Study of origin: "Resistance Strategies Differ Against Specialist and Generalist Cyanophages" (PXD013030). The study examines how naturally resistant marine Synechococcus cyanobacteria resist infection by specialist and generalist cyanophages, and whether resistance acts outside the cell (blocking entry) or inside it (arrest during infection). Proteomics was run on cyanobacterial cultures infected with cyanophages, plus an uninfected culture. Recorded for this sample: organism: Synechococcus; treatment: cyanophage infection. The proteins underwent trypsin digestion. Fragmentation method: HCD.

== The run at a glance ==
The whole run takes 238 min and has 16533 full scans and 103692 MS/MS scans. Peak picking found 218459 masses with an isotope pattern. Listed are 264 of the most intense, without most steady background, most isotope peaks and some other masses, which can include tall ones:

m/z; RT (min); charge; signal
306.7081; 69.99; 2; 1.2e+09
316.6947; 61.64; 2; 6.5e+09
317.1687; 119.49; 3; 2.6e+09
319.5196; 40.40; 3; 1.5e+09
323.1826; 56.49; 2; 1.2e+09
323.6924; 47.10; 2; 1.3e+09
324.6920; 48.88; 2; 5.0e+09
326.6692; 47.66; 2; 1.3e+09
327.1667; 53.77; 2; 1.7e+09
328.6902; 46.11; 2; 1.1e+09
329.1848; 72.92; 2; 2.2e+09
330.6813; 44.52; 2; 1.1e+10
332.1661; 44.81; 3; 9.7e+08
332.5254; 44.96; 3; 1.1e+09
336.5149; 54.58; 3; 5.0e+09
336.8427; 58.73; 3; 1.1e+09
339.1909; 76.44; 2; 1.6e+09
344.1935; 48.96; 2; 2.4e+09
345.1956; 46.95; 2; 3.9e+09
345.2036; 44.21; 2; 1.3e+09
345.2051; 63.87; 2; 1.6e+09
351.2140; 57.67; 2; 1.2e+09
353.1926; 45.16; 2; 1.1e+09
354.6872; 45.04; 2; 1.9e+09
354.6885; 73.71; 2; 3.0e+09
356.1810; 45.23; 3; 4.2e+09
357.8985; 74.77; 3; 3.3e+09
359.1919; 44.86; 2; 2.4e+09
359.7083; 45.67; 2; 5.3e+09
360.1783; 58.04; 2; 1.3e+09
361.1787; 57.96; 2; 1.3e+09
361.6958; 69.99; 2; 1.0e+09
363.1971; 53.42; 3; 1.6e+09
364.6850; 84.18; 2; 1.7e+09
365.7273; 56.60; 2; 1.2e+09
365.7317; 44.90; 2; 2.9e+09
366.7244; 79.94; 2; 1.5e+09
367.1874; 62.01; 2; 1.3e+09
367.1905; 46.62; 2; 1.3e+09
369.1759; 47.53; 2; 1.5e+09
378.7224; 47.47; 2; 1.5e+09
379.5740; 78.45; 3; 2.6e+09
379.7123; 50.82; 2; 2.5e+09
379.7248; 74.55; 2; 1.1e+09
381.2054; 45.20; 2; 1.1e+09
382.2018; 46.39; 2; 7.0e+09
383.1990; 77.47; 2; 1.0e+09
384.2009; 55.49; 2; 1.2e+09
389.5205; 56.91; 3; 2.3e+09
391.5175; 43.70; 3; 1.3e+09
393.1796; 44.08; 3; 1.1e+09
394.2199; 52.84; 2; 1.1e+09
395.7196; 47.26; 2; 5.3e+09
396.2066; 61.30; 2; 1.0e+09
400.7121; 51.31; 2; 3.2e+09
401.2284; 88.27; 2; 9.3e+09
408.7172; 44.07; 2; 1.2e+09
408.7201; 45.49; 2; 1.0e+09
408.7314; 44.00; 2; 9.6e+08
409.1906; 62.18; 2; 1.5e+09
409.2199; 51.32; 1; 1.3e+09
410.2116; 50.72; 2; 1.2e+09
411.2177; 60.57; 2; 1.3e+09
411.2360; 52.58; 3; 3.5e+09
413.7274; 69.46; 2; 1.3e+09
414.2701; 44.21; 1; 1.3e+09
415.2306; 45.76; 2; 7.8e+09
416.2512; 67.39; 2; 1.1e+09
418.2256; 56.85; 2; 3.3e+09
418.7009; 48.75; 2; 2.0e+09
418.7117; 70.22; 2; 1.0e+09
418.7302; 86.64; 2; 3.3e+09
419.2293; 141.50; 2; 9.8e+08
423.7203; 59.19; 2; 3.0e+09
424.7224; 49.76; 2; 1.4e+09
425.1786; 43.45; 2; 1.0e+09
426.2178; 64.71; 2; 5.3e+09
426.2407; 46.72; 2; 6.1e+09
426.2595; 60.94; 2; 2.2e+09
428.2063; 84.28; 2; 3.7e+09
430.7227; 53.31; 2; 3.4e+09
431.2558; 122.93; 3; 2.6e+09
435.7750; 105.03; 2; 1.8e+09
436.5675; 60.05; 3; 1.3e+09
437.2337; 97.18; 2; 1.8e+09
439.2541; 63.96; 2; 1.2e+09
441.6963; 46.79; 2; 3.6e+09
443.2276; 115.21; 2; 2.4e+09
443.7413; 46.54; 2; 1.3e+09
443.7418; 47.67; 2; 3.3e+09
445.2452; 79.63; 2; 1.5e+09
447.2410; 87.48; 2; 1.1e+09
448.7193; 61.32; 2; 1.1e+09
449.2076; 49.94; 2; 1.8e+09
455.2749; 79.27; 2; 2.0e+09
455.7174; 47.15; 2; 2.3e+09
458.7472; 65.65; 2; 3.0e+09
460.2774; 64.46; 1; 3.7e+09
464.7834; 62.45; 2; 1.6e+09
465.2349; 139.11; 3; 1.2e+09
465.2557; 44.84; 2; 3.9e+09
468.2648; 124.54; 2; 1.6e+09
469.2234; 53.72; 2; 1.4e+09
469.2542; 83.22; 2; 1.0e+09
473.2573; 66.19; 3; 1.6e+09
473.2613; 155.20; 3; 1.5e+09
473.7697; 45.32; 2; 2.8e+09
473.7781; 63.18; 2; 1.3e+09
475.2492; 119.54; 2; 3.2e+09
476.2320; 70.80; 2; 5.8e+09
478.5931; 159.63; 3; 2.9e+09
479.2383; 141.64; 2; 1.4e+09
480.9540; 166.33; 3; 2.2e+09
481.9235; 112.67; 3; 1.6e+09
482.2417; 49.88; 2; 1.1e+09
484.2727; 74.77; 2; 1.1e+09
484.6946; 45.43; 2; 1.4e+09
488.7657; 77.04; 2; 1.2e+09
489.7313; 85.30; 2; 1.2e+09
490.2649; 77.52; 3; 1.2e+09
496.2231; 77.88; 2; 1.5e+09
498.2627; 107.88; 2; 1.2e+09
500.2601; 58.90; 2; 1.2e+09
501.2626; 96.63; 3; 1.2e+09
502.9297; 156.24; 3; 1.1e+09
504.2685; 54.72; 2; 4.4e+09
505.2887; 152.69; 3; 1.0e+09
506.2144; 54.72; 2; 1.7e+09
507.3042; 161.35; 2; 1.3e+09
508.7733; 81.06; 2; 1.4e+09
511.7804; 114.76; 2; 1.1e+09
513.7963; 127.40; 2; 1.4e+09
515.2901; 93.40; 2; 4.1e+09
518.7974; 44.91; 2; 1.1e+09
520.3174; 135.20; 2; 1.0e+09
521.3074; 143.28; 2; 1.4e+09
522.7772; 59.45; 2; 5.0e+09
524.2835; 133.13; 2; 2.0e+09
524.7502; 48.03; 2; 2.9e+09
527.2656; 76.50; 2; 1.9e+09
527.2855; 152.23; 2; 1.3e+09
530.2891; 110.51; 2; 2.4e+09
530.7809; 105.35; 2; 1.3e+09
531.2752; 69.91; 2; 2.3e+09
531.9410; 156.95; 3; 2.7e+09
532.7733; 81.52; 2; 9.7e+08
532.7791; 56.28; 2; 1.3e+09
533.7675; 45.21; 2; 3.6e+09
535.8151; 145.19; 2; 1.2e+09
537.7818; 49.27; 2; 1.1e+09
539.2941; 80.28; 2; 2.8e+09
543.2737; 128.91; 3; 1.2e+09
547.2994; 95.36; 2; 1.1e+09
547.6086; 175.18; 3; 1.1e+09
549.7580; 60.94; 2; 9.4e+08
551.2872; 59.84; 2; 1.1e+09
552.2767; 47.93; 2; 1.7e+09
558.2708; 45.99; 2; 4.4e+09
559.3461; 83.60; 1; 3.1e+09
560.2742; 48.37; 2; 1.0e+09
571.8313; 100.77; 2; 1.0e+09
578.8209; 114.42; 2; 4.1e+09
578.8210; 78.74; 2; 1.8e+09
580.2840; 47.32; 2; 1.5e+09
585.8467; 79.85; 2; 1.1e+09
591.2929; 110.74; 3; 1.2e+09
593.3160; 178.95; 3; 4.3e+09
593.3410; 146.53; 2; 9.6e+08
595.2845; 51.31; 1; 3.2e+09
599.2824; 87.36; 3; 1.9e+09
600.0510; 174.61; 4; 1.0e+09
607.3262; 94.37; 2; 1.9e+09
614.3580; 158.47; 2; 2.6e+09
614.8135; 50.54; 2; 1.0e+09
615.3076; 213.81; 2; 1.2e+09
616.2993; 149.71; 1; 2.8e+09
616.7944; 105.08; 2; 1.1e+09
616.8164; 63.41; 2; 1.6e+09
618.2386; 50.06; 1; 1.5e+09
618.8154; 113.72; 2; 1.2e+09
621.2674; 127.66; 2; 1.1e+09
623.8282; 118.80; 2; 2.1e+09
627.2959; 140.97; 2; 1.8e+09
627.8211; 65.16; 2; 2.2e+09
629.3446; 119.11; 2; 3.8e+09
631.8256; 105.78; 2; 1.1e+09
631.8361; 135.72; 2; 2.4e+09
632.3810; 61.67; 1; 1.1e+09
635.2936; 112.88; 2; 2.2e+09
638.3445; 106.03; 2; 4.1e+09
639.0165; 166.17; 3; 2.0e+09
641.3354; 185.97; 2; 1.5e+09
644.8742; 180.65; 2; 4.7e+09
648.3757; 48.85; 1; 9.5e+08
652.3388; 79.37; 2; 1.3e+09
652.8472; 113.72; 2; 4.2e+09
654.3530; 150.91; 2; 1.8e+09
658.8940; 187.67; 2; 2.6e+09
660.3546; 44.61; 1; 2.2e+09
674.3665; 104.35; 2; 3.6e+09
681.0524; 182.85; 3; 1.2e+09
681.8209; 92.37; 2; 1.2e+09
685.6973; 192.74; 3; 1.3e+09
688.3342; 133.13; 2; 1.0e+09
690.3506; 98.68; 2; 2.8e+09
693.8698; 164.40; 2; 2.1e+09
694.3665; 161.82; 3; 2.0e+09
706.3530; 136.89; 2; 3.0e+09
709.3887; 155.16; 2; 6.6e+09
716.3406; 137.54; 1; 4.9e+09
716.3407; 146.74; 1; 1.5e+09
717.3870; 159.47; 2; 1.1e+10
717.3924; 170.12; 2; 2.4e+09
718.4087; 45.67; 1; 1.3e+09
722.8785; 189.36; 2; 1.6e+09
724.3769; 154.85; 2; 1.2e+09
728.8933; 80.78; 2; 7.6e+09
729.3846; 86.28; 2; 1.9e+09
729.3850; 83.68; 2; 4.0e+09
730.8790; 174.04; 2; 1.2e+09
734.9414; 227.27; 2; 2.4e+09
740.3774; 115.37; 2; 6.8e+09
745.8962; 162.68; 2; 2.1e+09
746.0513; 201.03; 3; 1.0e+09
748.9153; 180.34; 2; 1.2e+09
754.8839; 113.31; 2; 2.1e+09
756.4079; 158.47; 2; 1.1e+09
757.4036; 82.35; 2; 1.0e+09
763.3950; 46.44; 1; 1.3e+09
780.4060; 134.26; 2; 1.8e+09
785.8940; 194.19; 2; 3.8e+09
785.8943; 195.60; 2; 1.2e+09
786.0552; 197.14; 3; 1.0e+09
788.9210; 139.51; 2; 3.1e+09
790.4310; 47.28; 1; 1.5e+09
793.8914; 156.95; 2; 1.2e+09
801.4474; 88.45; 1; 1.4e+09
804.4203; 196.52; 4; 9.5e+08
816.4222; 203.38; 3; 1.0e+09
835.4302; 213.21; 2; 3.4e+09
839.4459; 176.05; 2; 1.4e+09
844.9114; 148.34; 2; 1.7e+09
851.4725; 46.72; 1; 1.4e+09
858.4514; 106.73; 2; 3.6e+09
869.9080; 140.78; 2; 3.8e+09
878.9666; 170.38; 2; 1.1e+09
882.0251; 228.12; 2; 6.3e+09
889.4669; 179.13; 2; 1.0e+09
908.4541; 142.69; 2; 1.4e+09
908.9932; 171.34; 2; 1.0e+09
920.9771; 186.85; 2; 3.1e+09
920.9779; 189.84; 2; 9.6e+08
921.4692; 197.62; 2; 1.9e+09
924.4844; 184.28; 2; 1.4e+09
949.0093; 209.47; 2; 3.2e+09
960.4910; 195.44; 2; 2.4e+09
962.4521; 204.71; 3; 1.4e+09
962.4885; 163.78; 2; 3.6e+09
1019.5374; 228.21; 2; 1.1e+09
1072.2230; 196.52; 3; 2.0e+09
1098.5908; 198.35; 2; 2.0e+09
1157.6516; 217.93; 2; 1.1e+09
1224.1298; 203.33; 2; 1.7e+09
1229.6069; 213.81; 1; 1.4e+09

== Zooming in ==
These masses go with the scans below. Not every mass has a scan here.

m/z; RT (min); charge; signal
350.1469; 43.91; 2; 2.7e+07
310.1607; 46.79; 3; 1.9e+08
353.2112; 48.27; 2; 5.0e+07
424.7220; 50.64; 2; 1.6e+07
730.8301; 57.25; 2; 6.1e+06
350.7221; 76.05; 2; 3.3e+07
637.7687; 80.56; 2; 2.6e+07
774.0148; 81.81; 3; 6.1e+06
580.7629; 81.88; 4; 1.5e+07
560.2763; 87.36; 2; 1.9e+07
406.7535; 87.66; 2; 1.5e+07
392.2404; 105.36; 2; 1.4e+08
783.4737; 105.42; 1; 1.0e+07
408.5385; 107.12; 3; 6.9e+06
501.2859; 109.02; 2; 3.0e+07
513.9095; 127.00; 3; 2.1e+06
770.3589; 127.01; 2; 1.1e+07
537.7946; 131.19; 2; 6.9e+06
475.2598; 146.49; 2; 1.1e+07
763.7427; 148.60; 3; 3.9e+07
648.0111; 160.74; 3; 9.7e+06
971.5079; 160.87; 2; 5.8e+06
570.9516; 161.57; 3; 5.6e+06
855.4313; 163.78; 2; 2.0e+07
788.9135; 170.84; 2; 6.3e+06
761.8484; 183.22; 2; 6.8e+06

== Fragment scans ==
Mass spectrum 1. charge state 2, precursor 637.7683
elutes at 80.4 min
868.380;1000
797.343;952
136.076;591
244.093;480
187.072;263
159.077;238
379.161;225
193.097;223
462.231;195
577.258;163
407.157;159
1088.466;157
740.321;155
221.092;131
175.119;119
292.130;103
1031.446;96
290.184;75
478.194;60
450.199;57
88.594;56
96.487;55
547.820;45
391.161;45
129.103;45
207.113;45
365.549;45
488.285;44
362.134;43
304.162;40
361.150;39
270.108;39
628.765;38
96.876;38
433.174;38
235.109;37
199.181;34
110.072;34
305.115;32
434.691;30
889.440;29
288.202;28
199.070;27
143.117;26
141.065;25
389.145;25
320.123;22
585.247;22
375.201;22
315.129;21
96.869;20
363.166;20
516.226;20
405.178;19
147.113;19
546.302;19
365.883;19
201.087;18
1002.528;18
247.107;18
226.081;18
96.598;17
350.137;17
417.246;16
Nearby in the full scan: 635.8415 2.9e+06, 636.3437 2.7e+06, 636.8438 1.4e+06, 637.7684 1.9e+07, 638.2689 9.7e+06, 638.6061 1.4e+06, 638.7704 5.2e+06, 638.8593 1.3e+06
Peptide: DAGYAGYDSAER
Match confidence: high
Peak annotations:
175.119,y1 +R
304.162,y2 +E
375.201,y3 +A
462.231,y4 +S
577.258,y5 +D
740.321,y6 +Y
797.343,y7 +G
868.380,y8 +A
434.691,y8^2+
1031.446,y9 +Y
516.226,y9^2+
1088.466,y10 +G
187.072,b2 +DA
244.093,b3 +G
407.157,b4 +Y
478.194,b5 +A
226.081,b3-H2O
389.145,b4-H2O
159.077,a2
379.161,a4
450.199,a5
628.765,precursor-H2O^2+
193.097,internal GY-CO
201.087,internal AE
207.113,internal YA-CO
221.092,internal GY
235.109,internal YA
292.130,internal AGY
363.166,internal AGYA
136.076,Y immonium

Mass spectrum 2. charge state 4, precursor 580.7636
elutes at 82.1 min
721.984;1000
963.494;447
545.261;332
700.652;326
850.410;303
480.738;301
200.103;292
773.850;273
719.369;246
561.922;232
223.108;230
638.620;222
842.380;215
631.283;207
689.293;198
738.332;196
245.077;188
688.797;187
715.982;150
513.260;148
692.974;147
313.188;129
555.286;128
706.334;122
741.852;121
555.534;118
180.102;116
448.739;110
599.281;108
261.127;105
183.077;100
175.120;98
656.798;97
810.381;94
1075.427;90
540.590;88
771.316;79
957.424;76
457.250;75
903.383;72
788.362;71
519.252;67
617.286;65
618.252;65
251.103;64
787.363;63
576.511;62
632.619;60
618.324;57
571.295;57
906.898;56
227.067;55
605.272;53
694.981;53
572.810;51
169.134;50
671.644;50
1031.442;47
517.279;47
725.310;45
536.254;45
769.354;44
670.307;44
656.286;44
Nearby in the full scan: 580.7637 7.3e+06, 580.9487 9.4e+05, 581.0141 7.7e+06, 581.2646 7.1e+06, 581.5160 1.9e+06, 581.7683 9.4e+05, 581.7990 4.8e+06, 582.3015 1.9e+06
Peptide: GVSYTEHAVDGDEPGRDAM(+15.99)AAR
Match confidence: high
Peak annotations:
175.120,y1 +R
480.738,y9^2+
545.261,y10^2+ +E
631.283,y12^2+ +GD
688.797,y13^2+ +D
738.332,y14^2+ +V
773.850,y15^2+ +A
842.380,y16^2+ +H
561.922,y16^3+
906.898,y17^2+ +E
957.424,y18^2+ +T
638.620,y18^3+
692.974,y19^3+ +Y
721.984,y20^3+ +S
715.982,b21^3+
448.739,y9-CH4SO^2+
513.260,y10-CH4SO^2+
536.254,y10-H2O^2+
599.281,y12-CH4SO^2+
656.798,y13-CH4SO^2+
706.334,y14-CH4SO^2+
741.852,y15-CH4SO^2+
810.381,y16-CH4SO^2+
576.511,precursor-NH3^4+
223.108,internal SY-CO
227.067,internal DE-H2O
245.077,internal DE
251.103,internal SY
689.293,y13^2+ 13C

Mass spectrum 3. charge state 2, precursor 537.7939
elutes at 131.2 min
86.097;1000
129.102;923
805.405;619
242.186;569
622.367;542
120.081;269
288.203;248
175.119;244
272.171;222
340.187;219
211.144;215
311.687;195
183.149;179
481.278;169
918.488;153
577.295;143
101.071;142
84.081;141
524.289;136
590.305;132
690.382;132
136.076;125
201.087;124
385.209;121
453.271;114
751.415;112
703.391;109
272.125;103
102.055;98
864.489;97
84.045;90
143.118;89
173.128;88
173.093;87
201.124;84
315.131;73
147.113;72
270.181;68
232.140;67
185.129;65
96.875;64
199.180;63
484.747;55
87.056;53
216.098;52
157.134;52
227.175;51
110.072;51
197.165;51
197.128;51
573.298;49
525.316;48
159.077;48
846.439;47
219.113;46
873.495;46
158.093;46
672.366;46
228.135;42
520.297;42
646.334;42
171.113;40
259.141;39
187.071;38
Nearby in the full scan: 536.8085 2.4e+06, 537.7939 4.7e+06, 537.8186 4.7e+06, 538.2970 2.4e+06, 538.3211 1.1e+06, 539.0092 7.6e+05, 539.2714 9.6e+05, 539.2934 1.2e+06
Peptide: (+57.02)-VIDISSDLR
Match confidence: fairly high
Peak annotations:
175.119,y1 +R
288.203,y2 +L
577.295,y5 +SSD
690.382,y6 +I
805.405,y7 +D
918.488,y8 +I
270.181,b2 +(+57.02)-VI
385.209,b3 +D
158.093,y1-NH3
129.102,a1
242.186,a2
173.128,internal IS-CO
201.124,internal IS
86.097,L/I immonium

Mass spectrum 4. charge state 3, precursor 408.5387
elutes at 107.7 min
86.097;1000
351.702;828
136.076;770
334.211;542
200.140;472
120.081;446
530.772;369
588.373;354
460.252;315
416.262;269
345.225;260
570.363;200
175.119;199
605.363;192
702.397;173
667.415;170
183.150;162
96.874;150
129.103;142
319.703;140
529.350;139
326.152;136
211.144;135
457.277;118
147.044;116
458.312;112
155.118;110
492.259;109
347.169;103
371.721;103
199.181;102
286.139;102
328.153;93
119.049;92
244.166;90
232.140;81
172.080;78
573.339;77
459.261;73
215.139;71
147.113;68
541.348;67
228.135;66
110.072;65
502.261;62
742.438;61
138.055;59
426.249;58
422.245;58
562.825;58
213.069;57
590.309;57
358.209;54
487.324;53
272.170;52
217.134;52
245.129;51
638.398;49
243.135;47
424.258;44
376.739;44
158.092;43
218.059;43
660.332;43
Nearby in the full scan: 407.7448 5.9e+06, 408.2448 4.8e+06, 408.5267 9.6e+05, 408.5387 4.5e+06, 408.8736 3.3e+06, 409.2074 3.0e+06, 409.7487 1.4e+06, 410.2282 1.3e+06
Peptide: YGC(+57.02)THFIIGR
Match confidence: high
Peak annotations:
175.119,y1 +R
232.140,y2 +G
345.225,y3 +I
458.312,y4 +I
742.438,y6 +HF
371.721,y6^2+
422.245,y7^2+ +T
502.261,y8^2+ +C(+57.02)
530.772,y9^2+ +G
158.092,y1-NH3
86.097,L/I immonium
110.072,H immonium
120.081,F immonium
136.076,Y immonium

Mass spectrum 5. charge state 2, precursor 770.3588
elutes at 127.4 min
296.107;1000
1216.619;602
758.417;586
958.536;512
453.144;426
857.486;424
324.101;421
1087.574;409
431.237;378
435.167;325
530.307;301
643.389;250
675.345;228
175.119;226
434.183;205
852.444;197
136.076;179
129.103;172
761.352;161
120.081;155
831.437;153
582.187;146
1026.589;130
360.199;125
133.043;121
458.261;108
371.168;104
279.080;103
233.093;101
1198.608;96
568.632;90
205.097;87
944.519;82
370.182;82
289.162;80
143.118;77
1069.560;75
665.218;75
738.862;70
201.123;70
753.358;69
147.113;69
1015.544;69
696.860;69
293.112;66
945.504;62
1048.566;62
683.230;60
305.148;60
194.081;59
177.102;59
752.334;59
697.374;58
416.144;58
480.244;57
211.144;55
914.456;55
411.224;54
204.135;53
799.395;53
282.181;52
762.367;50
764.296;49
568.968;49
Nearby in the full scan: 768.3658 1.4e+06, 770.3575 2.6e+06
Peptide: C(+57.02)YEETVDIVAANR
Match confidence: high
Peak annotations:
175.119,y1 +R
289.162,y2 +N
360.199,y3 +A
431.237,y4 +A
530.307,y5 +V
643.389,y6 +I
758.417,y7 +D
857.486,y8 +V
958.536,y9 +T
1087.574,y10 +E
1216.619,y11 +E
324.101,b2 +C(+57.02)Y
453.144,b3 +E
582.187,b4 +E
683.230,b5 +T
1069.560,y10-H2O
1198.608,y11-H2O
665.218,b5-H2O
764.296,b6-H2O
133.043,a1
296.107,a2
761.352,precursor-H2O^2+
201.123,internal TV
293.112,internal YE
136.076,Y immonium

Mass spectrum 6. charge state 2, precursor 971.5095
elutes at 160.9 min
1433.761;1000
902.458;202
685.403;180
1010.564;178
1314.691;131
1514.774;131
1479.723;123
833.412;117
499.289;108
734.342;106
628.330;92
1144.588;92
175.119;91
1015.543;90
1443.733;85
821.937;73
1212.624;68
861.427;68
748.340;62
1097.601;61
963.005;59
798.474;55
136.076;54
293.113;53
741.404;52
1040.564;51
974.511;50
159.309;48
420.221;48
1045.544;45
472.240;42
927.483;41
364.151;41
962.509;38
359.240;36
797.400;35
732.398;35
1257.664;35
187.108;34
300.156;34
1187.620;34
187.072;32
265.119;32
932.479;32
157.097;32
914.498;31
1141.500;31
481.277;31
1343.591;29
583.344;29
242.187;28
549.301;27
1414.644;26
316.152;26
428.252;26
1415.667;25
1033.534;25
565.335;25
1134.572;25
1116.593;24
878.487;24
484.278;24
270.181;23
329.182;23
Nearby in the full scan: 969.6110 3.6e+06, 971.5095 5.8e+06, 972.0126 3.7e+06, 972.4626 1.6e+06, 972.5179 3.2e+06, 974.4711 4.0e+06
Peptide: DALKAEGLELPTETDALR
Match confidence: high
Peak annotations:
175.119,y1 +R
359.240,y3 +AL
902.458,y8
1015.543,y9 +L
1144.588,y10 +E
1257.664,y11 +L
1314.691,y12 +G
1443.733,y13 +E
1514.774,y14 +A
821.937,y15^2+ +K
878.487,y16^2+ +L
187.072,b2 +DA
300.156,b3 +L
428.252,b4 +K
499.289,b5 +A
628.330,b6 +E
927.483,b9 +GLE
1040.564,b10 +L
481.277,b5-H2O
962.509,precursor-H2O^2+
963.005,precursor-NH3^2+
329.182,internal KAE

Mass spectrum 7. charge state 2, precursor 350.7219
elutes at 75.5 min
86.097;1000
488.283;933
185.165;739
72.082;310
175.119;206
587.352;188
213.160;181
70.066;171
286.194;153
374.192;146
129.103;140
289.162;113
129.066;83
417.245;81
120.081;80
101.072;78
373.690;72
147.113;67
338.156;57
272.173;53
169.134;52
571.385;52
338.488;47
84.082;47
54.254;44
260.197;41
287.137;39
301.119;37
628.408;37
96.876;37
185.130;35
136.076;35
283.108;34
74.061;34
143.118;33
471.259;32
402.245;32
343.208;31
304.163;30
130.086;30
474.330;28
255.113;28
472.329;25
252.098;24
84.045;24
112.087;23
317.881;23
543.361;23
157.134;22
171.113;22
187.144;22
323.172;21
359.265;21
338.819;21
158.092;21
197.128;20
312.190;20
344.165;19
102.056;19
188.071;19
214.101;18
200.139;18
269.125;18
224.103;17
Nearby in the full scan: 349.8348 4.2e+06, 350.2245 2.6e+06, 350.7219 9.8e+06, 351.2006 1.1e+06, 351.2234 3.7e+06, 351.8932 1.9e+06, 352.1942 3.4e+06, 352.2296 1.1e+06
Peptide: AGPTLLK isolated at M+1
Match confidence: medium
Peak annotations:
147.113,y1 +K
260.197,y2 +L
474.330,y4 +TL
571.385,y5 +P
286.194,y5^2+
628.408,y6 +G
129.066,b2 +AG
129.103,y1-H2O
130.086,y1-NH3
101.072,a2
312.190,internal PTL
70.066,P immonium
74.061,T immonium
84.082,K-NH3 immonium
86.097,L/I immonium

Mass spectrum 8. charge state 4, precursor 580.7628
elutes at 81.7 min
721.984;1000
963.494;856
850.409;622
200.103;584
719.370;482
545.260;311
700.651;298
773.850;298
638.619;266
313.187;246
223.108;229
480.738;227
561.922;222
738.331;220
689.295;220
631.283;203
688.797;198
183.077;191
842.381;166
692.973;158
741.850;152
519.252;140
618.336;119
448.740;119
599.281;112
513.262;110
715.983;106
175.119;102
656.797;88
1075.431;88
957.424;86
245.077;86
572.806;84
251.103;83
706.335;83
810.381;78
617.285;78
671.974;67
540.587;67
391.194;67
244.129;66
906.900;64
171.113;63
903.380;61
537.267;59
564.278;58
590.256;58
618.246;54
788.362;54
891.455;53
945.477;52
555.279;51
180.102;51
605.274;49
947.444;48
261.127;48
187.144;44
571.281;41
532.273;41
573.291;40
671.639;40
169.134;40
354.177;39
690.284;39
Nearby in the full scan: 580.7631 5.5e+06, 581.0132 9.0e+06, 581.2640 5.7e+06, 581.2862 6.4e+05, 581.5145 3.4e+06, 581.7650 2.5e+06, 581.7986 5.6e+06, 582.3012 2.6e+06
Same precursor as scan 2 and at about the same time. The peaks in common include scan 2's y15^2+, y16^2+, y16^3+, y17^2+, y18^2+, y18^3+, y19^3+ and y20^3+.
Peptide: GVSYTEHAVDGDEPGRDAM(+15.99)AAR
Match confidence: high
Peak annotations:
175.119,y1 +R
480.738,y9^2+
545.260,y10^2+ +E
631.283,y12^2+ +GD
688.797,y13^2+ +D
738.331,y14^2+ +V
773.850,y15^2+ +A
842.381,y16^2+ +H
561.922,y16^3+
906.900,y17^2+ +E
957.424,y18^2+ +T
638.619,y18^3+
692.973,y19^3+ +Y
721.984,y20^3+ +S
244.129,b3 +GVS
715.983,b21^3+
448.740,y9-CH4SO^2+
513.262,y10-CH4SO^2+
599.281,y12-CH4SO^2+
656.797,y13-CH4SO^2+
706.335,y14-CH4SO^2+
741.850,y15-CH4SO^2+
810.381,y16-CH4SO^2+
689.295,y13^2+ 13C

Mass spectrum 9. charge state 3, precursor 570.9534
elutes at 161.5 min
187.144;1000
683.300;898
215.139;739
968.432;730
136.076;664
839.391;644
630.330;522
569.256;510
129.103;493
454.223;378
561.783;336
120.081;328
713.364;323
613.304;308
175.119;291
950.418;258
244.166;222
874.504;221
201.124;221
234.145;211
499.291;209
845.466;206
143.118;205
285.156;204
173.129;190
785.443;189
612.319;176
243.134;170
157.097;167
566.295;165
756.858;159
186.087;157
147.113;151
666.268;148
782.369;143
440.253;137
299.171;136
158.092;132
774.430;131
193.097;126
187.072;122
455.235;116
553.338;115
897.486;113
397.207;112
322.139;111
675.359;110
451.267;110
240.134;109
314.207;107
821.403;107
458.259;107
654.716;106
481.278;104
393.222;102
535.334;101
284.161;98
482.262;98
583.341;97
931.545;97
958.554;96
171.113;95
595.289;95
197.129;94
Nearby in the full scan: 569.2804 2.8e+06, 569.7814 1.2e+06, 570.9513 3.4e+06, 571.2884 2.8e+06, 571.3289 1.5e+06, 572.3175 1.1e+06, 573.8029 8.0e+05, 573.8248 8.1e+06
Peptide: TLVANMIEGVNN(+0.98)GYSK
Match confidence: high
Peak annotations:
147.113,y1 +K
234.145,y2 +S
397.207,y3 +Y
569.256,y5 +N(+0.98)G
683.300,y6 +N
782.369,y7 +V
839.391,y8 +G
968.432,y9 +E
215.139,b2 +TL
314.207,b3 +V
499.291,b5 +AN
630.330,b6 +M
129.103,y1-H2O
666.268,y6-NH3
950.418,y9-H2O
197.129,b2-H2O
481.278,b5-H2O
482.262,b5-NH3
612.319,b6-H2O
613.304,b6-NH3
187.144,a2
143.118,internal VA-CO
157.097,internal GV
158.092,internal AN-CO
171.113,internal VA
186.087,internal AN
187.072,internal EG
243.134,internal IE
285.156,internal VAN
136.076,Y immonium

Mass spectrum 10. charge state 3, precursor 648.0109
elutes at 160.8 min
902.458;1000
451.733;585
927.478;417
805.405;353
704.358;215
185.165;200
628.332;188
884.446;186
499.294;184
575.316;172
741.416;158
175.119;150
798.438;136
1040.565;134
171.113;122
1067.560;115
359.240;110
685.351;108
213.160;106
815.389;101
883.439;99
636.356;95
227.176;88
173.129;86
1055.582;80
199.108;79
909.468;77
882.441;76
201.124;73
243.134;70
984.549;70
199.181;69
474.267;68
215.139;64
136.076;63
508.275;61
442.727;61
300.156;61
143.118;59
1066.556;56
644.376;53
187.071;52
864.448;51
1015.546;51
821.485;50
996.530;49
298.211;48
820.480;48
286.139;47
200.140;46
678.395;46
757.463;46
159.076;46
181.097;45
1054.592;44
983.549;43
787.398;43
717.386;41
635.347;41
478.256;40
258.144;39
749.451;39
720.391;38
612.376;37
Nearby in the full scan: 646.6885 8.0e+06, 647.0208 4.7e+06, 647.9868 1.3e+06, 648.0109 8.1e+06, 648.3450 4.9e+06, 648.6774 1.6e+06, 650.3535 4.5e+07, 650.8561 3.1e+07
The same neutral mass as scan 6, in a different charge state and at about the same time. Shared peaks include scan 6's b3, b6, b9, b10, y1, y3, y8 and y9.
Peptide: DALKAEGLELPTETDALR
Match confidence: high
Peak annotations:
175.119,y1 +R
359.240,y3 +AL
474.267,y4 +D
575.316,y5 +T
704.358,y6 +E
805.405,y7 +T
902.458,y8 +P
451.733,y8^2+
1015.546,y9 +L
508.275,y9^2+
187.071,b2 +DA
300.156,b3 +L
628.332,b6 +KAE
685.351,b7 +G
798.438,b8 +L
927.478,b9 +E
1040.565,b10 +L
787.398,y7-H2O
442.727,y8-H2O^2+
909.468,b9-H2O
159.076,a2
143.118,internal GL-CO
171.113,internal GL
181.097,internal PT-H2O
199.108,internal PT
200.140,internal KA
215.139,internal LE-CO
243.134,internal LE

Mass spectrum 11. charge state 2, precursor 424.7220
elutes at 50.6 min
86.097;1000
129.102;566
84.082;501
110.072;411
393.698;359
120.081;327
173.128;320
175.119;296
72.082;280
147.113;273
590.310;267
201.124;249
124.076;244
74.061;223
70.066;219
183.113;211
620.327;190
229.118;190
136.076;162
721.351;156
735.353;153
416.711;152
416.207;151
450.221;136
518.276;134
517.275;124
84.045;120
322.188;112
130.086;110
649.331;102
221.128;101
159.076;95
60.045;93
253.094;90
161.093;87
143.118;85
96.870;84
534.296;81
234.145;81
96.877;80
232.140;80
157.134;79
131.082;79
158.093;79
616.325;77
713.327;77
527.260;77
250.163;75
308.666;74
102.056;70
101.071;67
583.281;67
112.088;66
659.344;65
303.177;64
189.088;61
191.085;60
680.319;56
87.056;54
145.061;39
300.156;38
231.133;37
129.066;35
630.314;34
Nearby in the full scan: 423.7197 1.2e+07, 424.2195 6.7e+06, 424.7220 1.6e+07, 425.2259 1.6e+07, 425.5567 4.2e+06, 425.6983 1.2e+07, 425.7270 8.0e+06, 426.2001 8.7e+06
Peptide: LDAVSESK
Match confidence: fairly high
Peak annotations:
147.113,y1 +K
234.145,y2 +S
450.221,y4 +SE
620.327,y6 +AV
735.353,y7 +D
229.118,b2 +LD
300.156,b3 +A
129.102,y1-H2O
130.086,y1-NH3
201.124,a2
416.207,precursor-NH3^2+
60.045,S immonium
72.082,V immonium
84.045,E-H2O immonium
84.082,K-NH3 immonium
86.097,L/I immonium
102.056,E immonium
416.711,precursor-NH3^2+ 13C

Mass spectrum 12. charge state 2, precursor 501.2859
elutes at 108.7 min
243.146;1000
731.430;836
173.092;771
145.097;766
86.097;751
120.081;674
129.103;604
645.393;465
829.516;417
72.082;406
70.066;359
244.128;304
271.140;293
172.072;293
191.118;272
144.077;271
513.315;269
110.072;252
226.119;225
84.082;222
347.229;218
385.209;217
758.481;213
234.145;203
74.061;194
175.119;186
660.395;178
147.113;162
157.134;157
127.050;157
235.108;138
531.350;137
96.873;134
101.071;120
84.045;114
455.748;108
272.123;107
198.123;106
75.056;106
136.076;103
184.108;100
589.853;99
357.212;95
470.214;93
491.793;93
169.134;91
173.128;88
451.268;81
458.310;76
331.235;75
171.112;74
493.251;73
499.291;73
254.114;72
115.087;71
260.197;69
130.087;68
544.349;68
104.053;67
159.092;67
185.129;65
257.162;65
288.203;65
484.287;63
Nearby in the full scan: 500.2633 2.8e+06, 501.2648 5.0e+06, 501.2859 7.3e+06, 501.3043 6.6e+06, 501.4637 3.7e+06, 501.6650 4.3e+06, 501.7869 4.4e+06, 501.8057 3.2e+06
Peptide: (+57.02)-NVAEAIISK
Match confidence: medium
Peak annotations:
147.113,y1 +K
234.145,y2 +S
347.229,y3 +I
531.350,y5 +AI
660.395,y6 +E
731.430,y7 +A
172.072,b1 +(+57.02)-N
271.140,b2 +V
129.103,y1-H2O
130.087,y1-NH3
357.212,y7-H2O^2+
254.114,b2-NH3
144.077,a1
243.146,a2
272.123,internal AEA
385.209,internal AEAI
72.082,V immonium
84.045,E-H2O immonium
84.082,K-NH3 immonium
86.097,L/I immonium

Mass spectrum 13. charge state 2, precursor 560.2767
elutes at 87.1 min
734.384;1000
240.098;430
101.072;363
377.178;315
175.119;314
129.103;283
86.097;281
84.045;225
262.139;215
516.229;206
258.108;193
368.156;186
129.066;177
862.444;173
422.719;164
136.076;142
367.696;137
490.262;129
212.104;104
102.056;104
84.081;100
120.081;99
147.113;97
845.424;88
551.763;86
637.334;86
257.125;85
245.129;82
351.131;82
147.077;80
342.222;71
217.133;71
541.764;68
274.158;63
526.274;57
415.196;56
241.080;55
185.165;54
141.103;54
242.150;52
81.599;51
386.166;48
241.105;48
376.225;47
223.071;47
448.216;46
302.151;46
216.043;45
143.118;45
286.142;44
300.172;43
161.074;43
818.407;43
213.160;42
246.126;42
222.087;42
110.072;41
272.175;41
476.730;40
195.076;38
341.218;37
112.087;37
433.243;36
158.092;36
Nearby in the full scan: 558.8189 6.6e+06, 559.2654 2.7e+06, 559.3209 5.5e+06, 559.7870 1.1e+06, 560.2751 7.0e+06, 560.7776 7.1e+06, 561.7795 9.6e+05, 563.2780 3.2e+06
Peptide: EQQPFISDR
Match confidence: high
Peak annotations:
175.119,y1 +R
377.178,y3 +SD
490.262,y4 +I
637.334,y5 +F
734.384,y6 +P
367.696,y6^2+
862.444,y7 +Q
258.108,b2 +EQ
386.166,b3 +Q
158.092,y1-NH3
845.424,y7-NH3
422.719,y7-H2O^2+
240.098,b2-H2O
241.080,b2-NH3
368.156,b3-H2O
102.056,a1
551.763,precursor-NH3^2+
217.133,internal PF-CO
245.129,internal PF
257.125,internal QQ
84.045,E-H2O immonium
86.097,L/I immonium
101.072,Q immonium
112.087,R-NH3 immonium
120.081,F immonium

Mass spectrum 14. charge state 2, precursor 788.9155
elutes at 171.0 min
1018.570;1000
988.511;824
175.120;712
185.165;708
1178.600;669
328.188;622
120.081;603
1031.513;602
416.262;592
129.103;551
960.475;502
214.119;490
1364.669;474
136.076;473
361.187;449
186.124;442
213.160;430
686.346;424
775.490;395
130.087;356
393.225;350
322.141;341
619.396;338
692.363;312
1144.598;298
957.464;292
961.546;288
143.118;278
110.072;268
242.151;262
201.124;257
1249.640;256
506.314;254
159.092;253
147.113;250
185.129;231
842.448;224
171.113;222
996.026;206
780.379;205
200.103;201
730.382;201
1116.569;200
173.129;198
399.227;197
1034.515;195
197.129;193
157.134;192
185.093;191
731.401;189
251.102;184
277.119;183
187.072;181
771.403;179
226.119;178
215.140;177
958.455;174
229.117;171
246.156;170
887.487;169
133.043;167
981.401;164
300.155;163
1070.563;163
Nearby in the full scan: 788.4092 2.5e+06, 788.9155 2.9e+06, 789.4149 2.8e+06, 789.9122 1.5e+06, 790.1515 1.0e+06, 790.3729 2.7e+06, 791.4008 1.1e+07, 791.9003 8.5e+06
Peptide: VLDAC(+57.02)GGEGVIIFAR
Match confidence: high
Peak annotations:
175.120,y1 +R
246.156,y2 +A
393.225,y3 +F
506.314,y4 +I
619.396,y5 +I
775.490,y7 +GV
961.546,y9 +GE
1018.570,y10 +G
1178.600,y11 +C(+57.02)
1249.640,y12 +A
1364.669,y13 +D
213.160,b2 +VL
328.188,b3 +D
399.227,b4 +A
730.382,y14-H2O^2+
185.165,a2
300.155,internal LDA
120.081,F immonium
133.043,C(cam) immonium

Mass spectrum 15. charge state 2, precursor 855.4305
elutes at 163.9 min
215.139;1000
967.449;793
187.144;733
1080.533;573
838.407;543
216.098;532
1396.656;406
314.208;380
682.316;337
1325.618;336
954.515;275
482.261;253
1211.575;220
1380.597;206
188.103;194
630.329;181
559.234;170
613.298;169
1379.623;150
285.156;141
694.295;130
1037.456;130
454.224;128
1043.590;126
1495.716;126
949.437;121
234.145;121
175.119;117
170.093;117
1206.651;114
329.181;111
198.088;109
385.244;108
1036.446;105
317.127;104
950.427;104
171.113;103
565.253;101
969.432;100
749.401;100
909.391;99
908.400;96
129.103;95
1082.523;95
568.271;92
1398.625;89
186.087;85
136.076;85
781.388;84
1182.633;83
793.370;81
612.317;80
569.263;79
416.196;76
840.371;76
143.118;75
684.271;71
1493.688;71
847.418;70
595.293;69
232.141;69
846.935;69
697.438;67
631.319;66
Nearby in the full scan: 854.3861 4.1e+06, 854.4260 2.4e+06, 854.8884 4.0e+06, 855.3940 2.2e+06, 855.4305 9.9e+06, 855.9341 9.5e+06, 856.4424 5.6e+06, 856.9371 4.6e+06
Relative to scan 9, this peptide measures about 0.99 Da lighter. Recurring here: scan 9's b2, b3, b6 and y2. Moved by the same mass: that scan's y5 to 568.271, y6 to 682.316, y7 to 781.388, y8 to 838.407, y9 to 967.449.
Peptide: TLVANMIEGVNNGYSK
Match confidence: high
Peak annotations:
234.145,y2 +SK
568.271,y5 +NGY
682.316,y6 +N
781.388,y7 +V
838.407,y8 +G
967.449,y9 +E
1080.533,y10 +I
1211.575,y11 +M
1325.618,y12 +N
1396.656,y13 +A
1495.716,y14 +V
215.139,b2 +TL
314.208,b3 +V
385.244,b4 +A
630.329,b6 +NM
129.103,y1-H2O
949.437,y9-H2O
950.427,y9-NH3
1379.623,y13-NH3
482.261,b5-NH3
612.317,b6-H2O
613.298,b6-NH3
187.144,a2
143.118,internal VA-CO
171.113,internal VA
186.087,internal AN
285.156,internal VAN
317.127,internal ANM
416.196,internal VANM
136.076,Y immonium

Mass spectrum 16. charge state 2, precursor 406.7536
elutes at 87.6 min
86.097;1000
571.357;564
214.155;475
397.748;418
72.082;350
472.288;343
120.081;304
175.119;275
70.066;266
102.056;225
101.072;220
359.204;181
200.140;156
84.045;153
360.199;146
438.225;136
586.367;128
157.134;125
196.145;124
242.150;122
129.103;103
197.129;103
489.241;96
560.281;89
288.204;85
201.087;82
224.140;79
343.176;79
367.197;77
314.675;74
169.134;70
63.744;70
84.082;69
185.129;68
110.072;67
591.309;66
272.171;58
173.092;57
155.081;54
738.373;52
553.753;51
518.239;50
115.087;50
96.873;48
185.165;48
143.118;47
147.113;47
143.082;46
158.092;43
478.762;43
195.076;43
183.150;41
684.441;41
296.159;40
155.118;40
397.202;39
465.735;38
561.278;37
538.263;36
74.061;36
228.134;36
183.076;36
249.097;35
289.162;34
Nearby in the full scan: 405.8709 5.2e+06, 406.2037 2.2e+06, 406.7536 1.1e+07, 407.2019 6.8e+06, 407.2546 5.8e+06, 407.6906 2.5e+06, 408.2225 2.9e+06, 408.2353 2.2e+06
Peptide: QLVLSPR
Match confidence: high
Peak annotations:
175.119,y1 +R
272.171,y2 +P
359.204,y3 +S
472.288,y4 +L
571.357,y5 +V
684.441,y6 +L
242.150,b2 +QL
158.092,y1-NH3
228.134,y4-NH3^2+
224.140,b2-H2O
101.072,a1
214.155,a2
397.748,precursor-H2O^2+
70.066,P immonium
72.082,V immonium
84.045,Q-NH3 immonium
86.097,L/I immonium

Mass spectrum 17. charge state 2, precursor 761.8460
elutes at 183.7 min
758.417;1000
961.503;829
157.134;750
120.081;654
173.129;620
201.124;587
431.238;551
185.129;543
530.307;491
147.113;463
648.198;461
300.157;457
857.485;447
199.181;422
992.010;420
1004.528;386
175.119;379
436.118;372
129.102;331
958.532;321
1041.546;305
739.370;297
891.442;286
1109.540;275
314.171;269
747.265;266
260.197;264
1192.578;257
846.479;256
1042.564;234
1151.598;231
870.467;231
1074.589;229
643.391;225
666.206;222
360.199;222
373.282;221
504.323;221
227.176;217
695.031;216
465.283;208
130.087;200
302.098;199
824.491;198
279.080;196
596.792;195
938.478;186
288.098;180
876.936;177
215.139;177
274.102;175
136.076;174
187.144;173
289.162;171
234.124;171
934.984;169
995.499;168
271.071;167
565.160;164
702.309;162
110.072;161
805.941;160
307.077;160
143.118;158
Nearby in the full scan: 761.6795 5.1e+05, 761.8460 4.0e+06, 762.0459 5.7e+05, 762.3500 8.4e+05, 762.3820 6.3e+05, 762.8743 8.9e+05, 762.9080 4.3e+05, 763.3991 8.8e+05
Compared with scan 5, this peptide measures about 17.03 Da lighter. Recurring here: scan 5's y2, y3, y4, y5, y6, y7, y8 and y9. Moved by the same mass: that scan's b2 to 307.077, b3 to 436.118, b4 to 565.160, b5 to 666.206.
Peptide: C(+39.99)YEETVDIVAANR
Match confidence: medium
Peak annotations:
175.119,y1 +R
289.162,y2 +N
360.199,y3 +A
431.238,y4 +A
530.307,y5 +V
643.391,y6 +I
758.417,y7 +D
857.485,y8 +V
958.532,y9 +T
307.077,b2 +C(+39.99)Y
436.118,b3 +E
565.160,b4 +E
666.206,b5 +T
648.198,b5-H2O
747.265,b6-H2O
279.080,a2
136.076,Y immonium

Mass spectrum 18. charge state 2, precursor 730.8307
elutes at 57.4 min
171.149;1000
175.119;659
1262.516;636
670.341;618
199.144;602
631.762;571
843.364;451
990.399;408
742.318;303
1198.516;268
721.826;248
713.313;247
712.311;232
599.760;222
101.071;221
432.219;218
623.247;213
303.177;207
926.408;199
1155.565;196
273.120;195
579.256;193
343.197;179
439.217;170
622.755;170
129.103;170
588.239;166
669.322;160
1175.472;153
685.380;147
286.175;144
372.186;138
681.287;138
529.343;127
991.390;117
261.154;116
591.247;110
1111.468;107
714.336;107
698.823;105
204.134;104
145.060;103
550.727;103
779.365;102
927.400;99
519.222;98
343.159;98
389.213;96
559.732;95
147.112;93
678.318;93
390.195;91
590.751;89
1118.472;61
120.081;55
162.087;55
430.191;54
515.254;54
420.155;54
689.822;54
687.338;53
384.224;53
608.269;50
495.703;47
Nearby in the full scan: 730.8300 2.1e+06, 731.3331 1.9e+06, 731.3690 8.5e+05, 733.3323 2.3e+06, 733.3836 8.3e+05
Peptide: VVSGQM(+15.99)TYM(+15.99)EQR
Match confidence: high
Peak annotations:
175.119,y1 +R
303.177,y2 +Q
432.219,y3 +E
579.256,y4 +M(+15.99)
742.318,y5 +Y
843.364,y6 +T
990.399,y7 +M(+15.99)
495.703,y7^2+
1118.472,y8 +Q
559.732,y8^2+
1175.472,y9 +G
588.239,y9^2+
1262.516,y10 +S
631.762,y10^2+
681.287,y11^2+ +V
199.144,b2 +VV
286.175,b3 +S
343.197,b4 +G
515.254,y4-CH4SO
678.318,y5-CH4SO
779.365,y6-CH4SO
926.408,y7-CH4SO
550.727,y8-H2O^2+
1198.516,y10-CH4SO
599.760,y10-CH4SO^2+
622.755,y10-H2O^2+
623.247,y10-NH3^2+
171.149,a2
721.826,precursor-H2O^2+
145.060,internal SG
273.120,internal SGQ
372.186,internal VSGQ
420.155,internal SGQM(+15.99)
101.071,Q immonium

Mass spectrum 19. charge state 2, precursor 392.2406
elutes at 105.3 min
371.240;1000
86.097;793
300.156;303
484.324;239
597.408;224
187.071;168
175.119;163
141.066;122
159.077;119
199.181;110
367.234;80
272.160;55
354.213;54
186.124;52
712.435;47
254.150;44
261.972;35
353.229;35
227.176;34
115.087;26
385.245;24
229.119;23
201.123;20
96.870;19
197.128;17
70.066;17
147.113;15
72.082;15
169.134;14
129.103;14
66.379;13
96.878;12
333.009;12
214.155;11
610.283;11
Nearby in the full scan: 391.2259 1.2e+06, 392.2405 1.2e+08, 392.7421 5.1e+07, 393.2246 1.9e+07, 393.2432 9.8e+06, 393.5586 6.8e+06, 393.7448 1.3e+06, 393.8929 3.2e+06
Peptide: ADLIPVR
Match confidence: high
Peak annotations:
175.119,y1 +R
371.240,y3 +PV
484.324,y4 +I
597.408,y5 +L
712.435,y6 +D
187.071,b2 +AD
300.156,b3 +L
353.229,y3-H2O
354.213,y3-NH3
159.077,a2
272.160,a3
169.134,internal PV-CO
197.128,internal PV
199.181,internal LI-CO
201.123,internal DL-CO
227.176,internal LI
229.119,internal DL
70.066,P immonium
72.082,V immonium
86.097,L/I immonium

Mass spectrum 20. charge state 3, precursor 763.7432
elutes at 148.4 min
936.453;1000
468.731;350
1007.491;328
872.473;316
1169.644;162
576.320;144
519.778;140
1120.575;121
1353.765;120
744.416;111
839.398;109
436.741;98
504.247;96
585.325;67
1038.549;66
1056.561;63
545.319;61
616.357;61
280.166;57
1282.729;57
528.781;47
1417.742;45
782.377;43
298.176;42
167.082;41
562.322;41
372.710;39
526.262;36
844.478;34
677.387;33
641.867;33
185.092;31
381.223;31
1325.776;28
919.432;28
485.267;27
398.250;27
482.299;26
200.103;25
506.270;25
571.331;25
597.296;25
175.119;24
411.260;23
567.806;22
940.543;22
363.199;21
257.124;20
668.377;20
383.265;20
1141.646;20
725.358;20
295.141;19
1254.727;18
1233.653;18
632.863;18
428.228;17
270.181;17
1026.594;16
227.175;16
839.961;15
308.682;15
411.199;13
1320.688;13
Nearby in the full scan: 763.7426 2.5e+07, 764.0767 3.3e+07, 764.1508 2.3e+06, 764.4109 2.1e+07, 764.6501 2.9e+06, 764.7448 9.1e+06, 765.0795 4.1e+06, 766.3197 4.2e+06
Peptide: no reliable match

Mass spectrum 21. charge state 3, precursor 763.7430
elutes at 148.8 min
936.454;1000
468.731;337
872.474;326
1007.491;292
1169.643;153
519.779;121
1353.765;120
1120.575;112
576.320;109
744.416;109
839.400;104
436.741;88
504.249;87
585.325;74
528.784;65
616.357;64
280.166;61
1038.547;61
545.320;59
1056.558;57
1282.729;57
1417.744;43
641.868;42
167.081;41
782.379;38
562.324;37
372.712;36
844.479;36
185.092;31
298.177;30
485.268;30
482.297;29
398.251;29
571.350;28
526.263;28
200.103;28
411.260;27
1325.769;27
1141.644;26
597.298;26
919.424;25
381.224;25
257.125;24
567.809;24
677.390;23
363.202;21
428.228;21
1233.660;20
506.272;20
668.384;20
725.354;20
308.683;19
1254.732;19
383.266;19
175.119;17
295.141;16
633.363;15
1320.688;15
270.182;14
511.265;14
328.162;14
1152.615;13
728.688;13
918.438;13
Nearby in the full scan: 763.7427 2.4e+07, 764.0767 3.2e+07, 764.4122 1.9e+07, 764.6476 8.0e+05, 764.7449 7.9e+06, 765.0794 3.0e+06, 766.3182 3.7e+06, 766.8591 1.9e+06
Peptide: no reliable match

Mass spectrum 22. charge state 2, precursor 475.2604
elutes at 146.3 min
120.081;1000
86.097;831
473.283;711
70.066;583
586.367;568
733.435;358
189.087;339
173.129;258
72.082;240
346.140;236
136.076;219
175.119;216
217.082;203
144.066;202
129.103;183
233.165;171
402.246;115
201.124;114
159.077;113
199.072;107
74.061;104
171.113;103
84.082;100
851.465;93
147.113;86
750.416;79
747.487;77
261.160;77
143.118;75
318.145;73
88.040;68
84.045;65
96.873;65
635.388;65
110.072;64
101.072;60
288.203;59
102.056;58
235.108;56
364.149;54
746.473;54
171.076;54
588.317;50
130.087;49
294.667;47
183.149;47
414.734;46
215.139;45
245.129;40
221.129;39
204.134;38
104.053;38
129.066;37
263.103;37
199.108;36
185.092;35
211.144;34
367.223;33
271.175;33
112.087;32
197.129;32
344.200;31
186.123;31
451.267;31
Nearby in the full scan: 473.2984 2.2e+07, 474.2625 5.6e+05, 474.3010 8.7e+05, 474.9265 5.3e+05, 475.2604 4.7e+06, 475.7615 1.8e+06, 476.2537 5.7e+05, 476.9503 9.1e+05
Peptide: DTFLANLR
Match confidence: high
Peak annotations:
175.119,y1 +R
288.203,y2 +L
402.246,y3 +N
473.283,y4 +A
586.367,y5 +L
733.435,y6 +F
367.223,y6^2+
217.082,b2 +DT
364.149,b3 +F
271.175,y2-NH3
199.072,b2-H2O
346.140,b3-H2O
88.040,a1
189.087,a2
233.165,internal FL-CO
261.160,internal FL
74.061,T immonium
86.097,L/I immonium
112.087,R-NH3 immonium
120.081,F immonium

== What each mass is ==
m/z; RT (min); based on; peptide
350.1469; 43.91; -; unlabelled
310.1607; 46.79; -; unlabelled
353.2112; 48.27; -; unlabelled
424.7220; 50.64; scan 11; LDAVSESK
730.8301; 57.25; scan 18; VVSGQM(+15.99)TYM(+15.99)EQR
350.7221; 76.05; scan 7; AGPTLLK isolated at M+1 (uncertain)
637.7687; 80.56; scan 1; DAGYAGYDSAER
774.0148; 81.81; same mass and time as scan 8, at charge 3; GVSYTEHAVDGDEPGRDAM(+15.99)AAR
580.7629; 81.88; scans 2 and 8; GVSYTEHAVDGDEPGRDAM(+15.99)AAR
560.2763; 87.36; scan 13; EQQPFISDR
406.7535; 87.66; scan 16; QLVLSPR
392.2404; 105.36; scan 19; ADLIPVR
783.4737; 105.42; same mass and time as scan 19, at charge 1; ADLIPVR
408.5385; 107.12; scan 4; YGC(+57.02)THFIIGR
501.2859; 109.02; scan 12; (+57.02)-NVAEAIISK (uncertain)
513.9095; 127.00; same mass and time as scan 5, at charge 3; C(+57.02)YEETVDIVAANR
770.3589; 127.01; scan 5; C(+57.02)YEETVDIVAANR
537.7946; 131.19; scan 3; (+57.02)-VIDISSDLR
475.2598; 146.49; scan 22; DTFLANLR
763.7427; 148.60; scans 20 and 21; unlabelled
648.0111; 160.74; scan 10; DALKAEGLELPTETDALR
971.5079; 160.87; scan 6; DALKAEGLELPTETDALR
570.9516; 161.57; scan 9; TLVANMIEGVNN(+0.98)GYSK
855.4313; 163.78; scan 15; TLVANMIEGVNNGYSK
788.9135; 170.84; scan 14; VLDAC(+57.02)GGEGVIIFAR
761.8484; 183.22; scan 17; C(+39.99)YEETVDIVAANR (uncertain)